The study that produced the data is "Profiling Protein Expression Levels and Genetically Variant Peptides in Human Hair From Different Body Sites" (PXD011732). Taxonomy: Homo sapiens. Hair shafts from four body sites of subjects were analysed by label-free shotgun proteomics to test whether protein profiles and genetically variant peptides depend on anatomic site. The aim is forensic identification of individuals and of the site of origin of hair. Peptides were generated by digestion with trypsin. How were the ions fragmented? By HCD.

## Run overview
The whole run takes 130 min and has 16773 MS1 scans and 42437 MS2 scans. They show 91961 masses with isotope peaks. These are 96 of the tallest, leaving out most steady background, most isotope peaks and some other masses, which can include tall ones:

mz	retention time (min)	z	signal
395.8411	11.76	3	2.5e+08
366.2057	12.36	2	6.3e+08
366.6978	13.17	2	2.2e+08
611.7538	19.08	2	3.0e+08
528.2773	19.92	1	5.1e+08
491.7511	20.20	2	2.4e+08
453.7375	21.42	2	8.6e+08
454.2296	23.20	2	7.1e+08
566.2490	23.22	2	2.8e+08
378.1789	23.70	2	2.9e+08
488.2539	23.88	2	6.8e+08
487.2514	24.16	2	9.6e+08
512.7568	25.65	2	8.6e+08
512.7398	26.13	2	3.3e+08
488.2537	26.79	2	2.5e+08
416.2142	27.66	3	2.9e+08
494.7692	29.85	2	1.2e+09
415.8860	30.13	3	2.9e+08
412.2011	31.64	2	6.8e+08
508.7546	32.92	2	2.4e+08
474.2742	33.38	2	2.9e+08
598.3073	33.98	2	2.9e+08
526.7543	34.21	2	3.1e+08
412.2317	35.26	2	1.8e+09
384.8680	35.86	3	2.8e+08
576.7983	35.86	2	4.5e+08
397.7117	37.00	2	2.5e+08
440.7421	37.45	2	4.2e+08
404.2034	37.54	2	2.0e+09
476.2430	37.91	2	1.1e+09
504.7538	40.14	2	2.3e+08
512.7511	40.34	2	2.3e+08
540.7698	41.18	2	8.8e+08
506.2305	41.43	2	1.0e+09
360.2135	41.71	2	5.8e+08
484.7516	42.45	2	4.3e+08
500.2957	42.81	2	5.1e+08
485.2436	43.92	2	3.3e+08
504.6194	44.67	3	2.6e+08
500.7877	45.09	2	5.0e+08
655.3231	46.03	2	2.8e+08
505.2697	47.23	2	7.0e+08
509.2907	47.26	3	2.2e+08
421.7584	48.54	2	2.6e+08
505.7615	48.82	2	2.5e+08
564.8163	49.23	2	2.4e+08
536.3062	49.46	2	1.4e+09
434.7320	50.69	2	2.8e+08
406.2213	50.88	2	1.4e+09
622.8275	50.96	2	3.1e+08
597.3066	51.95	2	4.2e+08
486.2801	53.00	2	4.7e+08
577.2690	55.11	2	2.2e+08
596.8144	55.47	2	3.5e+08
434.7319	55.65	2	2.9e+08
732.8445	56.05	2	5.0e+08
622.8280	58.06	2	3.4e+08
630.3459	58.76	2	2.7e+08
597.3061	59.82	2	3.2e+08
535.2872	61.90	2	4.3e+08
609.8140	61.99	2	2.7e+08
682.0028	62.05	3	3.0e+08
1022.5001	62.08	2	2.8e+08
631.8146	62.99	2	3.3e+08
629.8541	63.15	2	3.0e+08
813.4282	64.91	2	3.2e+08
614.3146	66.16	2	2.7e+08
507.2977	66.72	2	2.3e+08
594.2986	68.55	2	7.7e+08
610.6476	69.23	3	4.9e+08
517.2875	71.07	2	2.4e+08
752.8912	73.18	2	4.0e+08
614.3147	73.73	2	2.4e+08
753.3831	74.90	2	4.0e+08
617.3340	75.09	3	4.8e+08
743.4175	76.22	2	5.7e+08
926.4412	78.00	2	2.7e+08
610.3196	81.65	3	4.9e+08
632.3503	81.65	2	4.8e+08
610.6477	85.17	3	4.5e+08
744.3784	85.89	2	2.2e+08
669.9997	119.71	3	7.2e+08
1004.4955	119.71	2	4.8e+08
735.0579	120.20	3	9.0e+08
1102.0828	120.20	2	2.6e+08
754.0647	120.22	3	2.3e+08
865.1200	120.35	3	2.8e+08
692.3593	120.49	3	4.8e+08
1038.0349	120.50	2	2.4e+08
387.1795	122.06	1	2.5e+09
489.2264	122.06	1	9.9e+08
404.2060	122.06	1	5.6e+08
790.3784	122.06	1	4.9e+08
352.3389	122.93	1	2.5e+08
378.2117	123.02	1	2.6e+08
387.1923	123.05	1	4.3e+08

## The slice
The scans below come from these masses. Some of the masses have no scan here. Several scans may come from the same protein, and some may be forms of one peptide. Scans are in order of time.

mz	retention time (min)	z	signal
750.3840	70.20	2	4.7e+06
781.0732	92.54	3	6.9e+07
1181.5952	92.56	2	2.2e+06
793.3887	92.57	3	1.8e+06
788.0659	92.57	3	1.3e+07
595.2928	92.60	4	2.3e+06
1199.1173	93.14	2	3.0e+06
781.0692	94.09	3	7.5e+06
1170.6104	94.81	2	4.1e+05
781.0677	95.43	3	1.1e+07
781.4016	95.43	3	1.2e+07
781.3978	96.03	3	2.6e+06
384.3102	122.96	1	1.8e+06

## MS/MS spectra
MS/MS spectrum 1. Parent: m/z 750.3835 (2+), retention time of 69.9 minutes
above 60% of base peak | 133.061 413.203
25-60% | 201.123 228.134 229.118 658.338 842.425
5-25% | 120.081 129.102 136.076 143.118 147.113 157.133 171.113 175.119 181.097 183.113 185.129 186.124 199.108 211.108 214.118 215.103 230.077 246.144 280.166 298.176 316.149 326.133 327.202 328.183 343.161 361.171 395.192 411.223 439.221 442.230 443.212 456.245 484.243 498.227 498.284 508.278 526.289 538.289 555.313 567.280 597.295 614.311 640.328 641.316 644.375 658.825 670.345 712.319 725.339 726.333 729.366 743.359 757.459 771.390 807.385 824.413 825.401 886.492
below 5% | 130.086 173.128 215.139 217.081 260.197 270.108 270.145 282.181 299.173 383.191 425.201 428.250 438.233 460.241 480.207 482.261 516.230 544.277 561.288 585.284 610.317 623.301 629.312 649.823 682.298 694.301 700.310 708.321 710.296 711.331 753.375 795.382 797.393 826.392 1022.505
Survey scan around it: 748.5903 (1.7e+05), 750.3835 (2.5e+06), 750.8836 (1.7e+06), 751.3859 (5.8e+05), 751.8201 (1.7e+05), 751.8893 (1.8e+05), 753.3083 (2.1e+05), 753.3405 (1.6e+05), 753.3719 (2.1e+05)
Peptide: LNVEVDTAPTVDLN (99%)
From: Keratin, type I cuticular Ha4 (KRT34, O76011) (or a close relative)
Labelled peaks: 133.061 -> y1 | 171.113 -> int(PT-CO) | 173.128 -> int(TV-CO) | 181.097 -> int(PT-H2O) | 183.113 -> int(TV-H2O) | 186.124 -> int(NV-CO) | 199.108 -> int(PT) | 201.123 -> int(TV) | 211.108 -> b2-NH3 | 214.118 -> int(NV) | 215.103 -> int(VD) | 217.081 -> int(DT) | 228.134 -> b2 | 229.118 -> y2-NH3 | 246.144 -> y2 | 270.145 -> int(TAP) | 280.166 -> int(PTV-H2O) | 298.176 -> int(PTV) | 316.149 -> int(VDT) | 327.202 -> b3 | 343.161 -> y3-H2O | 361.171 -> y3 | 413.203 -> int(PTVD) | 428.250 -> a4 | 438.233 -> b4-H2O | 439.221 -> b4-NH3 | 442.230 -> y4-H2O | 443.212 -> y4-NH3 | 456.245 -> b4 | 460.241 -> y4 | 526.289 -> int(PTVDL) | 538.289 -> b5-NH3 | 555.313 -> b5 | 561.288 -> y5 | 640.328 -> y6-H2O | 641.316 -> y6-NH3 | 658.338 -> y6 | 670.345 -> b6 | 753.375 -> b7-H2O | 771.390 -> b7 | 824.413 -> b8-H2O | 825.401 -> b8-NH3 | 842.425 -> b8 | 1022.505 -> b10-H2O

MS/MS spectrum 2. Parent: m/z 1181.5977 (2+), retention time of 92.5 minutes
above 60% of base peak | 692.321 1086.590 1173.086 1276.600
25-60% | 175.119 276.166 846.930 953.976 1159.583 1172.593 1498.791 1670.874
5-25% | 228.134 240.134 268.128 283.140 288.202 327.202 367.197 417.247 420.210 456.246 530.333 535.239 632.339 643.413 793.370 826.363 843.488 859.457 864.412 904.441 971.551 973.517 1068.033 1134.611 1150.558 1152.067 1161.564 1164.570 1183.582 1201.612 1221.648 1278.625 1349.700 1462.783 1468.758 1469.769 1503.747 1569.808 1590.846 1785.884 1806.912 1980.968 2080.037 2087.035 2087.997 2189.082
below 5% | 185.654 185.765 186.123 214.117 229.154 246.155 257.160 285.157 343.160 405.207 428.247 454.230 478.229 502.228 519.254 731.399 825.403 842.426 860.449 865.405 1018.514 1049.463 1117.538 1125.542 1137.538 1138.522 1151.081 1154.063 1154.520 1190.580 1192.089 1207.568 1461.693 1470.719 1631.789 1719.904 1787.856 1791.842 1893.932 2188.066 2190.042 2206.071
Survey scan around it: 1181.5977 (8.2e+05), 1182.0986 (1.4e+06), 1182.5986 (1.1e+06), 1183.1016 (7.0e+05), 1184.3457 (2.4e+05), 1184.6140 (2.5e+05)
Peptide: LNVEVDTAPTVDLNQVLNETR, carrying a sodium ion in place of a proton (+21.982 Da) at an undetermined site (90%)
From: Keratin, type I cuticular Ha4 (KRT34, O76011) (or a close relative)
Labelled peaks: 175.119 -> y1 | 186.123 -> int(NV-CO) | 214.117 -> int(NV) | 228.134 -> b2 | 276.166 -> y2 | 327.202 -> b3 | 343.160 -> int(DLN) | 405.207 -> y3 | 456.246 -> int(VLNE) | 478.229 -> b4 | 502.228 -> y4-NH3 | 519.254 -> y4 | 632.339 -> y5 | 692.321 -> b6 | 731.399 -> y6 | 793.370 -> b7 | 842.426 -> y7-NH3 | 859.457 -> y7 | 864.412 -> b8 | 973.517 -> y8 | 1018.514 -> y18 2+ | 1068.033 -> y19 2+ | 1086.590 -> y9 | 1161.564 -> b11 | 1172.593 -> prec-H2O 2+ | 1173.086 -> prec-NH3 2+ | 1201.612 -> y10 | 1276.600 -> b12 | 1498.791 -> y13 | 1503.747 -> b14 | 1569.808 -> y14 | 1631.789 -> b15 | 1670.874 -> y15 | 1785.884 -> y16 | 2087.035 -> b19 | 2188.066 -> b20 | 2189.082 -> b20 isotope

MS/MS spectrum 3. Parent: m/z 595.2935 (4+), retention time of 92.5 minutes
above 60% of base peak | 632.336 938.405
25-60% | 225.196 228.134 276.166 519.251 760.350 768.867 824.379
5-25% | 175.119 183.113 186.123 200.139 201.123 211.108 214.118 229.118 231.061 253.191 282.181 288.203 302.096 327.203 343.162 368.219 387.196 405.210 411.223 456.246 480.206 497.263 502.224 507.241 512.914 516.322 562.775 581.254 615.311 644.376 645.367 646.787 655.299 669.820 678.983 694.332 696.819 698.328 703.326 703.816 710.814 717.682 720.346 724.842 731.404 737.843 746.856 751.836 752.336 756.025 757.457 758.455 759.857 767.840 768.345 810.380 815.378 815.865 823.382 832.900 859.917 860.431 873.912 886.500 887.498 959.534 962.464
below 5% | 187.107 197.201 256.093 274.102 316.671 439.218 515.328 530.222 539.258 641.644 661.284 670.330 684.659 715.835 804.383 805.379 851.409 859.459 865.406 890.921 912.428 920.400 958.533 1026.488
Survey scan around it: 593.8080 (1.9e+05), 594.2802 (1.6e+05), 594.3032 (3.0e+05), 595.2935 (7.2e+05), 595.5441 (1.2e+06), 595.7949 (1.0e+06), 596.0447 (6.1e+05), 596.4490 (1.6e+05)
Against scan 2, the neutral mass is about 15.96 Da heavier. Shared peaks include that scan's b3, y1, y2, y3, y4, y5, y6 and y7. Shifted by that mass, divided by the ion's charge: scan 2's y18 2+ to 1026.488.
Peptide: LNVEVDTAPTVDLNQVLNETR plus a calcium ion in place of two protons (+37.947 Da), site not determined (90%)
From: Keratin, type I cuticular Ha4 (KRT34, O76011) (or a close relative)
Labelled peaks: 175.119 -> y1 | 200.139 -> a2 | 211.108 -> b2-NH3 | 228.134 -> b2 | 276.166 -> y2 | 316.671 -> y5 2+ | 327.203 -> b3 | 343.162 -> int(NVE) | 387.196 -> y3-H2O | 405.210 -> y3 | 439.218 -> b4-NH3 | 456.246 -> b4 | 502.224 -> y4-NH3 | 519.251 -> y4 | 615.311 -> y5-NH3 | 632.336 -> y5 | 669.820 -> y11 2+ | 720.346 -> y12 2+ | 731.404 -> y6 | 759.857 -> y13-H2O 2+ | 760.350 -> y13-NH3 2+ | 768.867 -> y13 2+ | 804.383 -> y14 2+ | 859.459 -> y7 | 912.428 -> y16 2+ | 1026.488 -> y18 2+

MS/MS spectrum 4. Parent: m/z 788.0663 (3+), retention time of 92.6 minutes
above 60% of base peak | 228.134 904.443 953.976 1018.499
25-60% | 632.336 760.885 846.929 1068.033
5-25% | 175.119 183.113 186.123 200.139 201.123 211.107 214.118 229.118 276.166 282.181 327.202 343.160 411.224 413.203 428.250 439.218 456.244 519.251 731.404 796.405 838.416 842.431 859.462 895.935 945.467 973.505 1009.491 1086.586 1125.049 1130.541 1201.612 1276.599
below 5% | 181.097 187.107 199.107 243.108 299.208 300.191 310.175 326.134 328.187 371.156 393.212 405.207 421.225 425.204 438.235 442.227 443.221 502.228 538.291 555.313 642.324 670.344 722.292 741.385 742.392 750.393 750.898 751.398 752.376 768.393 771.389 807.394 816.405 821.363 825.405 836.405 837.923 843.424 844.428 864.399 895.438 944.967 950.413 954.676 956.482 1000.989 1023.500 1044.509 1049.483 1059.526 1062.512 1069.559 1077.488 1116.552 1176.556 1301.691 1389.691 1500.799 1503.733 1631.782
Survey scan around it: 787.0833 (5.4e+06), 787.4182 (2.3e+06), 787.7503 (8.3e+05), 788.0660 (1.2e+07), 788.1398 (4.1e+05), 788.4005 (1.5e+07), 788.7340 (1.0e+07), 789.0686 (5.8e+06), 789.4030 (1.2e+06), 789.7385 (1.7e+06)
Peptide: no peptide assigned

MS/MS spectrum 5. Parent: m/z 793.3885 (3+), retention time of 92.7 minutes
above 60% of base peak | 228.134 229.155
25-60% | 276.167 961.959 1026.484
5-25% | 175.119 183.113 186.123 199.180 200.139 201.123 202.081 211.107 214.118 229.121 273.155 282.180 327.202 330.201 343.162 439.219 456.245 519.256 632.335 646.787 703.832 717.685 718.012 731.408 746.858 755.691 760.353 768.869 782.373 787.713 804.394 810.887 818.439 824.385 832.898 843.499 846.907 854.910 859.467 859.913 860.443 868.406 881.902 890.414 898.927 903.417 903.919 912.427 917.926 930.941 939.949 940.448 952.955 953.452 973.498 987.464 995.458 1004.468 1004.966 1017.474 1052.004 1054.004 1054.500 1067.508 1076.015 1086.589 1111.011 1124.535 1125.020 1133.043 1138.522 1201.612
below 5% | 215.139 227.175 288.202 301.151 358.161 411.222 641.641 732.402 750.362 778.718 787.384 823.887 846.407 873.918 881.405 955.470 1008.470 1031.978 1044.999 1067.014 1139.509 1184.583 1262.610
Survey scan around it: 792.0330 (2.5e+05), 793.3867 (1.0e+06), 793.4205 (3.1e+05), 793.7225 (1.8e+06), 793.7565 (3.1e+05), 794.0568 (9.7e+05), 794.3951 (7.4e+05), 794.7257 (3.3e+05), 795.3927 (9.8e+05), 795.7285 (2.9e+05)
Same neutral mass as scan 3, in a different charge state and at about the same time. Recurring here: scan 3's y4, y5, y6, y7, y13 2+, y14 2+, y16 2+ and y18 2+.
Peptide: LNVEVDTAPTVDLNQVLNETR + a calcium ion in place of two protons (+37.947 Da) (site open) (90%)
From: Keratin, type I cuticular Ha4 (KRT34, O76011) (or a close relative)
Labelled peaks: 175.119 -> y1 | 183.113 -> int(TV-H2O) | 186.123 -> int(NV-CO) | 200.139 -> a2 | 201.123 -> int(TV) | 211.107 -> b2-NH3 | 214.118 -> int(NV) | 228.134 -> b2 | 276.167 -> y2 | 327.202 -> b3 | 343.162 -> int(NVE) | 439.219 -> b4-NH3 | 456.245 -> b4 | 519.256 -> y4 | 632.335 -> y5 | 731.408 -> y6 | 755.691 -> y20 3+ | 760.353 -> y13-NH3 2+ | 768.869 -> y13 2+ | 787.384 -> prec-H2O 3+ | 787.713 -> prec-NH3 3+ | 804.394 -> y14 2+ | 846.407 -> y15-NH3 2+ | 846.907 -> y15-NH3 2+ isotope | 854.910 -> y15 2+ | 859.467 -> y7 | 903.417 -> y16-H2O 2+ | 903.919 -> y16-NH3 2+ | 912.427 -> y16 2+ | 952.955 -> y17-H2O 2+ | 953.452 -> y17-NH3 2+ | 961.959 -> y17 2+ | 973.498 -> y8 | 1017.474 -> y18-H2O 2+ | 1026.484 -> y18 2+ | 1067.014 -> y19-H2O 2+ | 1067.508 -> y19-NH3 2+ | 1076.015 -> y19 2+ | 1086.589 -> y9 | 1124.535 -> y20-NH3 2+ | 1133.043 -> y20 2+

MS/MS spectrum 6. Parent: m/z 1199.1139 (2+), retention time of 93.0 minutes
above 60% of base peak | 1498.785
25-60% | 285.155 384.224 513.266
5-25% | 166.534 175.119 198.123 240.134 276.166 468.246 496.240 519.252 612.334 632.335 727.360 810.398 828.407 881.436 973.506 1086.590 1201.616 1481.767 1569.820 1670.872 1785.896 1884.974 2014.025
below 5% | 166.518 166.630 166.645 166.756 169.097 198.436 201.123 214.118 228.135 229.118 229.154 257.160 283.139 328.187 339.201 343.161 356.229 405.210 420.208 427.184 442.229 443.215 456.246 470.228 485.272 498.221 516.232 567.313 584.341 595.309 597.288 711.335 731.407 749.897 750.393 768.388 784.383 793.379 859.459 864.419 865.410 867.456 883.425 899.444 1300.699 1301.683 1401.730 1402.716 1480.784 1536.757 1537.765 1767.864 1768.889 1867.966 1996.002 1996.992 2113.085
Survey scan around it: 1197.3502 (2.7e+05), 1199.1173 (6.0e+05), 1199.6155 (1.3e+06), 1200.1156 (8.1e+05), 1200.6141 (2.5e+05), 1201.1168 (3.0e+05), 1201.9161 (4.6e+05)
Against scan 3, the neutral mass is about 19.07 Da heavier. The peaks in common include that scan's y1, y2, y3, y4, y5, y6 and y7.
Peptide: (+57.02)-LNVEVDTAPTVDLNQVLNETR (70%)
From: Keratin, type I cuticular Ha4 (KRT34, O76011) (or a close relative), if the peptide is right
Labelled peaks: 169.097 -> int(AP) | 175.119 -> y1 | 201.123 -> int(TV) | 214.118 -> int(NV) | 228.135 -> int(LN) | 229.118 -> int(VE) | 257.160 -> a2 | 276.166 -> y2 | 285.155 -> b2 | 328.187 -> int(VEV) | 343.161 -> int(NVE) | 356.229 -> a3 | 384.224 -> b3 | 405.210 -> y3 | 442.229 -> int(NVEV) | 443.215 -> int(VEVD) | 456.246 -> int(VLNE) | 485.272 -> a4 | 496.240 -> b4-NH3 | 513.266 -> b4 | 519.252 -> y4 | 584.341 -> a5 | 595.309 -> b5-NH3 | 612.334 -> b5 | 632.335 -> y5 | 727.360 -> b6 | 731.407 -> y6 | 749.897 -> y13 2+ | 750.393 -> y13 2+ isotope | 810.398 -> b7-H2O | 828.407 -> b7 | 859.459 -> y7 | 881.436 -> b8-H2O | 899.444 -> b8 | 973.506 -> y8 | 1086.590 -> y9 | 1201.616 -> y10 | 1401.730 -> y12 | 1480.784 -> y13-H2O | 1481.767 -> y13-NH3 | 1498.785 -> y13 | 1569.820 -> y14 | 1670.872 -> y15 | 1785.896 -> y16 | 1884.974 -> y17 | 1996.002 -> y18-H2O | 1996.992 -> y18-NH3 | 2113.085 -> y19

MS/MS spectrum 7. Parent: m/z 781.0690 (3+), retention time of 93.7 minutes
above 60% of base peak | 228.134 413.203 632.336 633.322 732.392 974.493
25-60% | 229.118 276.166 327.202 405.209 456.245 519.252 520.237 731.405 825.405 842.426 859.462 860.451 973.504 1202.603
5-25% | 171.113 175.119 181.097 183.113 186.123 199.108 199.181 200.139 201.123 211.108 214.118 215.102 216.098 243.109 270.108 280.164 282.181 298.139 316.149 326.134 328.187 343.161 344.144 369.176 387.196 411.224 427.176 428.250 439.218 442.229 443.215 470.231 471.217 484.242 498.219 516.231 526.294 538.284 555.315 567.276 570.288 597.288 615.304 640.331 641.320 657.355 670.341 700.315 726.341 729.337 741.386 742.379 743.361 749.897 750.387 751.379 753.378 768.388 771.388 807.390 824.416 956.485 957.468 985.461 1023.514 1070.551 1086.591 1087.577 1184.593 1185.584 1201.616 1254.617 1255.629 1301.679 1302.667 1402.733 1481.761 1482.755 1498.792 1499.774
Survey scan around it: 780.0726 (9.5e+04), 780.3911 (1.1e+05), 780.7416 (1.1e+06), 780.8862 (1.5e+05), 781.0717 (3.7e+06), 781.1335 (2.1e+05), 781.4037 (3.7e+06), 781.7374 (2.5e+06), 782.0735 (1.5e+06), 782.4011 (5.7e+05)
Against scan 2, the neutral mass is about 21.00 Da lighter. Recurring here: that scan's b2, b3, y1, y2 and y3.
Peptide: LNVEVDTAPTVDLNQVLN(+0.98)ETR (60%) / LNVEVDTAPTVDLN(+0.98)QVLNETR (20%) / LNVEVDTAPTVDLNQ(+0.98)VLNETR (15%)
Too few site-determining ions to place the modification firmly.
From: Keratin, type I cuticular Ha4 (KRT34, O76011) (or a close relative)
Labelled peaks (best match): 171.113 -> int(PT-CO) | 175.119 -> y1 | 181.097 -> int(PT-H2O) | 183.113 -> int(TV-H2O) | 186.123 -> int(NV-CO) | 199.108 -> int(PT) | 200.139 -> a2 | 201.123 -> int(TV) | 211.108 -> b2-NH3 | 214.118 -> int(NV) | 215.102 -> int(VD) | 228.134 -> b2 | 229.118 -> int(VE) | 243.109 -> int(NQ) | 276.166 -> y2 | 298.139 -> int(VDT-H2O) | 316.149 -> int(VDT) | 326.134 -> int(EVD-H2O) | 327.202 -> b3 | 328.187 -> int(VEV) | 343.161 -> int(NVE) | 344.144 -> int(EVD) | 387.196 -> y3-H2O | 405.209 -> y3 | 413.203 -> int(PTVD) | 428.250 -> a4 | 439.218 -> b4-NH3 | 442.229 -> int(NVEV) | 443.215 -> int(VEVD) | 456.245 -> b4 | 471.217 -> int(DLNQ) | 520.237 -> y4 | 538.284 -> b5-NH3 | 555.315 -> b5 | 615.304 -> y5-H2O | 633.322 -> y5 | 640.331 -> int(PTVDLN) | 670.341 -> b6 | 732.392 -> y6 | 741.386 -> y13-H2O 2+ | 750.387 -> y13 2+ | 753.378 -> b7-H2O | 771.388 -> b7 | 824.416 -> b8-H2O | 825.405 -> b8-NH3 | 842.426 -> b8 | 860.451 -> y7 | 956.485 -> y8-H2O | 957.468 -> y8-NH3 | 974.493 -> y8 | 1023.514 -> b10-NH3 | 1070.551 -> y9-NH3 | 1087.577 -> y9 | 1184.593 -> y10-H2O | 1185.584 -> y10-NH3 | 1202.603 -> y10 | 1254.617 -> b12 | 1255.629 -> b12 isotope | 1301.679 -> y11 | 1402.733 -> y12 | 1481.761 -> b14 | 1482.755 -> y13-NH3 | 1499.774 -> y13

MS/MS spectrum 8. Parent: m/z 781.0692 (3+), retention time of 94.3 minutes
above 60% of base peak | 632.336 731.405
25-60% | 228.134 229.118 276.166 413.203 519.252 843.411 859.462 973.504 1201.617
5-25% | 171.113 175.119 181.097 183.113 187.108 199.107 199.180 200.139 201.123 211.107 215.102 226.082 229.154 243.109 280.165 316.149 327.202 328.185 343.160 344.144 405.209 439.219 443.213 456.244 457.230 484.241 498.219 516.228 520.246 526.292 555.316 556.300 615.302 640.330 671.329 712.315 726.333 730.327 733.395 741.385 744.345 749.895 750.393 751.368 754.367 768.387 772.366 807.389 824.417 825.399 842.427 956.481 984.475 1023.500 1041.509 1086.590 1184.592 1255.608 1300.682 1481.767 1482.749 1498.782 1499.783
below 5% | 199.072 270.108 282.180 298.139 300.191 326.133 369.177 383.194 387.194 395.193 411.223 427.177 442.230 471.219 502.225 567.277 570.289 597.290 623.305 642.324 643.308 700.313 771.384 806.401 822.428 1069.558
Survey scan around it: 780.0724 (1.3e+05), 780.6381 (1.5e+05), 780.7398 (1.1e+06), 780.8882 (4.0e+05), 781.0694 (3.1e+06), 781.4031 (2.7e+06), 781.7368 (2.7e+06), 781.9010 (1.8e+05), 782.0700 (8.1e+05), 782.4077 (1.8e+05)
Against scan 2, the neutral mass is about 21.00 Da lighter. Recurring here: that scan's y4, y5, y6, y7, y8, y9, y10 and y13. Moved by the same mass: scan 2's b4 to 457.230, b6 to 671.329, b7 to 772.366, b8 to 843.411, b12 to 1255.608.
Peptide: LN(+0.98)VEVDTAPTVDLNQVLNETR (80%)
From: Keratin, type I cuticular Ha4 (KRT34, O76011) (or a close relative), if the peptide is right
Labelled peaks: 171.113 -> int(PT-CO) | 175.119 -> y1 | 181.097 -> int(PT-H2O) | 187.108 -> int(N(+0.98)V-CO) | 199.107 -> int(PT) | 200.139 -> int(LN-CO) | 201.123 -> a2 | 211.107 -> b2-H2O | 215.102 -> int(N(+0.98)V) | 228.134 -> int(LN) | 229.118 -> b2 | 243.109 -> int(NQ) | 276.166 -> y2 | 298.139 -> int(VDT-H2O) | 300.191 -> a3 | 316.149 -> int(VDT) | 326.133 -> int(N(+0.98)VE-H2O) | 327.202 -> int(VLN) | 328.185 -> b3 | 343.160 -> int(DLN) | 344.144 -> int(N(+0.98)VE) | 387.194 -> y3-H2O | 405.209 -> y3 | 413.203 -> int(PTVD) | 439.219 -> b4-H2O | 442.230 -> int(VDLN) | 443.213 -> int(N(+0.98)VEV) | 456.244 -> int(VLNE) | 457.230 -> b4 | 471.219 -> int(DLNQ) | 502.225 -> y4-NH3 | 519.252 -> y4 | 556.300 -> b5 | 632.336 -> y5 | 640.330 -> int(PTVDLN) | 671.329 -> b6 | 731.405 -> y6 | 741.385 -> y13-NH3 2+ | 749.895 -> y13 2+ | 750.393 -> y13 2+ isotope | 754.367 -> b7-H2O | 772.366 -> b7 | 825.399 -> b8-H2O | 843.411 -> b8 | 859.462 -> y7 | 956.481 -> y8-NH3 | 973.504 -> y8 | 1023.500 -> b10-H2O | 1041.509 -> b10 | 1069.558 -> y9-NH3 | 1086.590 -> y9 | 1184.592 -> y10-NH3 | 1201.617 -> y10 | 1255.608 -> b12 | 1300.682 -> y11 | 1481.767 -> y13-NH3 | 1498.782 -> y13 | 1499.783 -> y13 isotope

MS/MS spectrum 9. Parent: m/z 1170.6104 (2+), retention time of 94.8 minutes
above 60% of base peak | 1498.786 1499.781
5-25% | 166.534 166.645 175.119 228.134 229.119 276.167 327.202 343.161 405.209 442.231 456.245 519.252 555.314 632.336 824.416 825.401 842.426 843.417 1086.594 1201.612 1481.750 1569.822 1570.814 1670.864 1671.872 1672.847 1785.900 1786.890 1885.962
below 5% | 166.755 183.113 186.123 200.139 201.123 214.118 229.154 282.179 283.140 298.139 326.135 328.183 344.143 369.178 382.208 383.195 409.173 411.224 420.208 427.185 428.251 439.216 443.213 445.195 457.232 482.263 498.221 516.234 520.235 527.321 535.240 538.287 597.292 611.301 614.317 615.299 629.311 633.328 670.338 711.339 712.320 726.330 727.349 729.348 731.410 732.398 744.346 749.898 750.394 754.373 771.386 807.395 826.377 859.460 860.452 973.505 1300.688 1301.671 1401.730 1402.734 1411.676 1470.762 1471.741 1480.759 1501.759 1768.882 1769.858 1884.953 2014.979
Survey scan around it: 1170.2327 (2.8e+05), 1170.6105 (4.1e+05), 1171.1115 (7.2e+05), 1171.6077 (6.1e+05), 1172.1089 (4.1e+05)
Against scan 2, the neutral mass is about 21.97 Da lighter. Recurring here: that scan's y7, y8, y9, y10, y13, y14, y15 and y16. Shifted by that mass: that scan's b4 to 456.245, b6 to 670.338, b7 to 771.386, b8 to 842.426, b14 to 1481.750.
Peptide: LNVEVDTAPTVDLNQVLNETR (99%)
From: Keratin, type I cuticular Ha4 (KRT34, O76011) (or a close relative)
Labelled peaks: 175.119 -> y1 | 183.113 -> int(TV-H2O) | 186.123 -> int(NV-CO) | 200.139 -> a2 | 201.123 -> int(TV) | 214.118 -> int(NV) | 228.134 -> b2 | 229.119 -> int(VE) | 276.167 -> y2 | 326.135 -> int(EVD-H2O) | 327.202 -> b3 | 343.161 -> int(NVE) | 344.143 -> int(EVD) | 405.209 -> y3 | 428.251 -> a4 | 439.216 -> b4-NH3 | 442.231 -> int(NVEV) | 443.213 -> int(VEVD) | 445.195 -> int(EVDT) | 456.245 -> b4 | 519.252 -> y4 | 527.321 -> a5 | 538.287 -> b5-NH3 | 555.314 -> b5 | 632.336 -> y5 | 670.338 -> b6 | 731.410 -> y6 | 749.898 -> y13 2+ | 750.394 -> y13 2+ isotope | 771.386 -> b7 | 824.416 -> b8-H2O | 825.401 -> b8-NH3 | 842.426 -> b8 | 859.460 -> y7 | 973.505 -> y8 | 1086.594 -> y9 | 1201.612 -> y10 | 1300.688 -> y11 | 1401.730 -> y12 | 1402.734 -> y12 isotope | 1480.759 -> y13-H2O | 1481.750 -> b14 | 1498.786 -> y13 | 1499.781 -> y13 isotope | 1569.822 -> y14 | 1570.814 -> y14 isotope | 1670.864 -> y15 | 1671.872 -> y15 isotope | 1768.882 -> y16-NH3 | 1785.900 -> y16 | 1786.890 -> y16 isotope | 1884.953 -> y17 | 1885.962 -> y17 isotope

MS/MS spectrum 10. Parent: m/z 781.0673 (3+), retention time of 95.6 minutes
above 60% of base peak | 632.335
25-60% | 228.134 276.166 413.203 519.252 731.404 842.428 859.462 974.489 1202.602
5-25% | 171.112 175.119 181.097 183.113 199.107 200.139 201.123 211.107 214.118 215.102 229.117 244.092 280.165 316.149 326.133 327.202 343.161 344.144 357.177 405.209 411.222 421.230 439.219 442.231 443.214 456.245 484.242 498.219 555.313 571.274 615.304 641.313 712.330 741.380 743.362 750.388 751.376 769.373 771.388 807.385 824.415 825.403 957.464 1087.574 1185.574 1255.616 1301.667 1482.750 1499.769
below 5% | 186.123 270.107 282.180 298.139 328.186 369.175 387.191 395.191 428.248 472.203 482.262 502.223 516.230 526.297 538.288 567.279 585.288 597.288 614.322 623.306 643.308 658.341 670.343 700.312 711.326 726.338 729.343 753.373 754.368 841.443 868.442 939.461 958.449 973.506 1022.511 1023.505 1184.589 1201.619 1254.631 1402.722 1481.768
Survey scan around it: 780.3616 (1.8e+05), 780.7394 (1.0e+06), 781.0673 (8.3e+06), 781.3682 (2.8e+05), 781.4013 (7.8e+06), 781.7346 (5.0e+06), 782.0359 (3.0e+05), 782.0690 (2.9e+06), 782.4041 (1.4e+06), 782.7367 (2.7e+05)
Against scan 9, this peptide measures about 0.97 Da heavier. Shared peaks include scan 9's b8, y1, y2, y3, y4, y5, y6 and y7. Moved by the same mass: scan 9's y8 to 974.489, y9 to 1087.574, y10 to 1202.602, y11 to 1301.667, y12 to 1402.722.
Peptide: LNVEVDTAPTVDLN(+0.98)QVLNETR (99%)
From: Keratin, type I cuticular Ha4 (KRT34, O76011) (or a close relative)
Labelled peaks: 171.112 -> int(PT-CO) | 175.119 -> y1 | 181.097 -> int(PT-H2O) | 183.113 -> int(TV-H2O) | 186.123 -> int(NV-CO) | 199.107 -> int(PT) | 200.139 -> a2 | 201.123 -> int(TV) | 211.107 -> b2-NH3 | 214.118 -> int(NV) | 215.102 -> int(VD) | 228.134 -> b2 | 229.117 -> int(VE) | 244.092 -> int(N(+0.98)Q) | 276.166 -> y2 | 298.139 -> int(VDT-H2O) | 316.149 -> int(VDT) | 326.133 -> int(EVD-H2O) | 327.202 -> b3 | 328.186 -> int(VEV) | 343.161 -> int(NVE) | 344.144 -> int(EVD) | 357.177 -> int(LN(+0.98)Q) | 405.209 -> y3 | 413.203 -> int(PTVD) | 421.230 -> y7-H2O 2+ | 428.248 -> a4 | 439.219 -> b4-NH3 | 442.231 -> int(NVEV) | 443.214 -> int(VEVD) | 456.245 -> b4 | 472.203 -> int(DLN(+0.98)Q) | 502.223 -> y4-NH3 | 519.252 -> y4 | 538.288 -> b5-NH3 | 555.313 -> b5 | 614.322 -> y5-H2O | 615.304 -> y5-NH3 | 632.335 -> y5 | 641.313 -> int(PTVDLN(+0.98)) | 670.343 -> b6 | 731.404 -> y6 | 741.380 -> y13-H2O 2+ | 750.388 -> y13 2+ | 753.373 -> b7-H2O | 754.368 -> b7-NH3 | 771.388 -> b7 | 824.415 -> b8-H2O | 825.403 -> b8-NH3 | 842.428 -> b8 | 859.462 -> y7 | 957.464 -> y8-NH3 | 974.489 -> y8 | 1022.511 -> b10-H2O | 1023.505 -> b10-NH3 | 1087.574 -> y9 | 1184.589 -> y10-H2O | 1185.574 -> y10-NH3 | 1202.602 -> y10 | 1254.631 -> b12 | 1301.667 -> y11 | 1402.722 -> y12 | 1481.768 -> y13-H2O | 1499.769 -> y13

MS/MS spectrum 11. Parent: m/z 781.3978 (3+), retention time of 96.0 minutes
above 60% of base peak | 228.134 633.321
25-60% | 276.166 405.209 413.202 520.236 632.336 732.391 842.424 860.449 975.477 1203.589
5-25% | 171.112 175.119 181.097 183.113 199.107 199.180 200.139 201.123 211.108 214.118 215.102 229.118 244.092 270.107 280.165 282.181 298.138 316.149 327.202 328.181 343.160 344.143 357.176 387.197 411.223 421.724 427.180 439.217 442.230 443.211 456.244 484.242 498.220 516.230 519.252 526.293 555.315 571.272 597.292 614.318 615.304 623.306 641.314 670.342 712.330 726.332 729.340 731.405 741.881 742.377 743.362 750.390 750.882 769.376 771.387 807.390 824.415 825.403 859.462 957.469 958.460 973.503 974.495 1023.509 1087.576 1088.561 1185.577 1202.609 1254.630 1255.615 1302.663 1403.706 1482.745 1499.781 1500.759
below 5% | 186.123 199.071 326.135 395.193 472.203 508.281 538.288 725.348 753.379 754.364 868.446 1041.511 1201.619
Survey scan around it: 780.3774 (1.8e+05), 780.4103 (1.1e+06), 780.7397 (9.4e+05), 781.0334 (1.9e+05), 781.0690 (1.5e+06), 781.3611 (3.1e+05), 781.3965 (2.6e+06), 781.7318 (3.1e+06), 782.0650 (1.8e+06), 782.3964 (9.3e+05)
Compared with scan 10, the neutral mass is about 0.99 Da heavier. Shared peaks include scan 10's b5, b6, b7, b8, b12, y1, y2 and y3. Moved by the same mass: that scan's y4 to 520.236, y5 to 633.321, y6 to 732.391, y7 to 860.449, y8 to 975.477.
Peptide: LNVEVDTAPTVDLN(+0.98)QVLN(+0.98)ETR (80%) / LNVEVDTAPTVDLN(+0.98)Q(+0.98)VLNETR (15%)
Too few site-determining ions to place the modification firmly.
From: Keratin, type I cuticular Ha4 (KRT34, O76011) (or a close relative)
Labelled peaks (best match): 171.112 -> int(PT-CO) | 175.119 -> y1 | 181.097 -> int(PT-H2O) | 183.113 -> int(TV-H2O) | 186.123 -> int(NV-CO) | 199.107 -> int(PT) | 200.139 -> a2 | 201.123 -> int(TV) | 211.108 -> b2-NH3 | 214.118 -> int(NV) | 215.102 -> int(VD) | 228.134 -> b2 | 229.118 -> int(VE) | 244.092 -> int(N(+0.98)Q) | 276.166 -> y2 | 298.138 -> int(VDT-H2O) | 316.149 -> int(VDT) | 326.135 -> int(EVD-H2O) | 327.202 -> b3 | 343.160 -> int(NVE) | 344.143 -> int(EVD) | 357.176 -> int(LN(+0.98)Q) | 387.197 -> y3-H2O | 405.209 -> y3 | 413.202 -> int(PTVD) | 421.724 -> y7-H2O 2+ | 439.217 -> b4-NH3 | 442.230 -> int(NVEV) | 443.211 -> int(VEVD) | 456.244 -> b4 | 472.203 -> int(DLN(+0.98)Q) | 520.236 -> y4 | 538.288 -> b5-NH3 | 555.315 -> b5 | 615.304 -> y5-H2O | 633.321 -> y5 | 641.314 -> int(PTVDLN(+0.98)) | 670.342 -> b6 | 732.391 -> y6 | 741.881 -> y13-H2O 2+ | 742.377 -> y13-NH3 2+ | 750.882 -> y13 2+ | 753.379 -> b7-H2O | 754.364 -> b7-NH3 | 771.387 -> b7 | 824.415 -> b8-H2O | 825.403 -> b8-NH3 | 842.424 -> b8 | 860.449 -> y7 | 957.469 -> y8-H2O | 958.460 -> y8-NH3 | 975.477 -> y8 | 1023.509 -> b10-NH3 | 1088.561 -> y9 | 1185.577 -> y10-H2O | 1203.589 -> y10 | 1254.630 -> b12 | 1302.663 -> y11 | 1403.706 -> y12 | 1482.745 -> b14 | 1500.759 -> y13

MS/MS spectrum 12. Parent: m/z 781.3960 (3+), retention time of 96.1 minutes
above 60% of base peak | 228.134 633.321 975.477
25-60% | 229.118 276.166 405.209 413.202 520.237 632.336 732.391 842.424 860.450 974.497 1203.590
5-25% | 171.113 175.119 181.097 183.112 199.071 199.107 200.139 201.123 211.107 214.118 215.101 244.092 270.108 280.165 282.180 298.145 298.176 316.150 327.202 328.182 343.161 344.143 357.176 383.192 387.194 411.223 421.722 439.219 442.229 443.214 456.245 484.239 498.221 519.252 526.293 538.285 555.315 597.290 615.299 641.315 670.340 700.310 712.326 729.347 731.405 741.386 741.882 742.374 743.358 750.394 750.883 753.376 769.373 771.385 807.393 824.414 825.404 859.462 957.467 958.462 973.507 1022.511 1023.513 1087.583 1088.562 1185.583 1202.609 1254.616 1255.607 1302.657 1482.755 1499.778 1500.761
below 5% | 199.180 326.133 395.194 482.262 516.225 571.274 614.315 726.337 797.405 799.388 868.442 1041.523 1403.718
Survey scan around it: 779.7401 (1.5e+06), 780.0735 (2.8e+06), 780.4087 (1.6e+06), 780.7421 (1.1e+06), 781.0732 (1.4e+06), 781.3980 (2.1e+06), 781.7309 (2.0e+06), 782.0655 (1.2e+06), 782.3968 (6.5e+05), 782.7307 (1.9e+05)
Relative to scan 10, the neutral mass is about 0.99 Da heavier. Recurring here: scan 10's b5, b6, b7, b8, b12, y1, y2 and y3. Moved by the same mass: scan 10's y4 to 520.237, y5 to 633.321, y6 to 732.391, y7 to 860.450, y8 to 975.477.
Peptide: LNVEVDTAPTVDLN(+0.98)QVLN(+0.98)ETR (70%) / LNVEVDTAPTVDLN(+0.98)Q(+0.98)VLNETR (25%)
Too few site-determining ions to place the modification firmly.
From: Keratin, type I cuticular Ha4 (KRT34, O76011) (or a close relative)
Labelled peaks (best match): 171.113 -> int(PT-CO) | 175.119 -> y1 | 181.097 -> int(PT-H2O) | 183.112 -> int(TV-H2O) | 199.107 -> int(PT) | 200.139 -> a2 | 201.123 -> int(TV) | 211.107 -> b2-NH3 | 214.118 -> int(NV) | 215.101 -> int(VD) | 228.134 -> b2 | 229.118 -> int(VE) | 244.092 -> int(N(+0.98)Q) | 276.166 -> y2 | 280.165 -> int(PTV-H2O) | 298.176 -> int(PTV) | 316.150 -> int(VDT) | 327.202 -> b3 | 343.161 -> int(NVE) | 357.176 -> int(LN(+0.98)Q) | 387.194 -> y3-H2O | 405.209 -> y3 | 413.202 -> int(PTVD) | 421.722 -> y7-H2O 2+ | 439.219 -> b4-NH3 | 442.229 -> int(NVEV) | 443.214 -> int(VEVD) | 456.245 -> b4 | 520.237 -> y4 | 538.285 -> b5-NH3 | 555.315 -> b5 | 633.321 -> y5 | 641.315 -> int(PTVDLN(+0.98)) | 670.340 -> b6 | 732.391 -> y6 | 741.882 -> y13-H2O 2+ | 742.374 -> y13-NH3 2+ | 750.883 -> y13 2+ | 753.376 -> b7-H2O | 771.385 -> b7 | 824.414 -> b8-H2O | 825.404 -> b8-NH3 | 842.424 -> b8 | 860.450 -> y7 | 957.467 -> y8-H2O | 958.462 -> y8-NH3 | 975.477 -> y8 | 1022.511 -> b10-H2O | 1023.513 -> b10-NH3 | 1088.562 -> y9 | 1185.583 -> y10-H2O | 1203.590 -> y10 | 1254.616 -> b12 | 1302.657 -> y11 | 1403.718 -> y12 | 1482.755 -> b14 | 1500.761 -> y13

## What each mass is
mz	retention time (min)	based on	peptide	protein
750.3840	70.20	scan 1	LNVEVDTAPTVDLN	KRT34 (or a close relative)
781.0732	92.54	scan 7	LNVEVDTAPTVDLNQVLN(+0.98)ETR (site uncertain)	KRT34 (or a close relative)
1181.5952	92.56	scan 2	LNVEVDTAPTVDLNQVLNETR and a sodium ion in place of a proton (+21.982 Da), position not fixed by the fragments	KRT34 (or a close relative)
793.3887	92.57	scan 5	LNVEVDTAPTVDLNQVLNETR with a calcium ion in place of two protons (+37.947 Da); the site is not settled	KRT34 (or a close relative)
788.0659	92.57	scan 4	unassigned	-
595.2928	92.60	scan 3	LNVEVDTAPTVDLNQVLNETR and a calcium ion in place of two protons (+37.947 Da), position not fixed by the fragments	KRT34 (or a close relative)
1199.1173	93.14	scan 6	(+57.02)-LNVEVDTAPTVDLNQVLNETR (uncertain)	KRT34 (or a close relative), if the peptide is right
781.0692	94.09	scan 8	LN(+0.98)VEVDTAPTVDLNQVLNETR (uncertain)	KRT34 (or a close relative), if the peptide is right
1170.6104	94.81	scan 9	LNVEVDTAPTVDLNQVLNETR	KRT34 (or a close relative)
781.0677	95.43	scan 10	LNVEVDTAPTVDLN(+0.98)QVLNETR	KRT34 (or a close relative)
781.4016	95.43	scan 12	LNVEVDTAPTVDLN(+0.98)QVLN(+0.98)ETR (site uncertain)	KRT34 (or a close relative)
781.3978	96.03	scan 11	LNVEVDTAPTVDLN(+0.98)QVLN(+0.98)ETR (site uncertain)	KRT34 (or a close relative)
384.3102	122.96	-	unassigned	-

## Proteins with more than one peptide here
- Scans 1, 2, 3, 5, 7, 9, 10, 11 and 12: 2 peptides of Keratin, type I cuticular Ha4 (KRT34, O76011). These scans cover residues 209-229 of its 394 residues. Scans 6 and 8 may belong here too.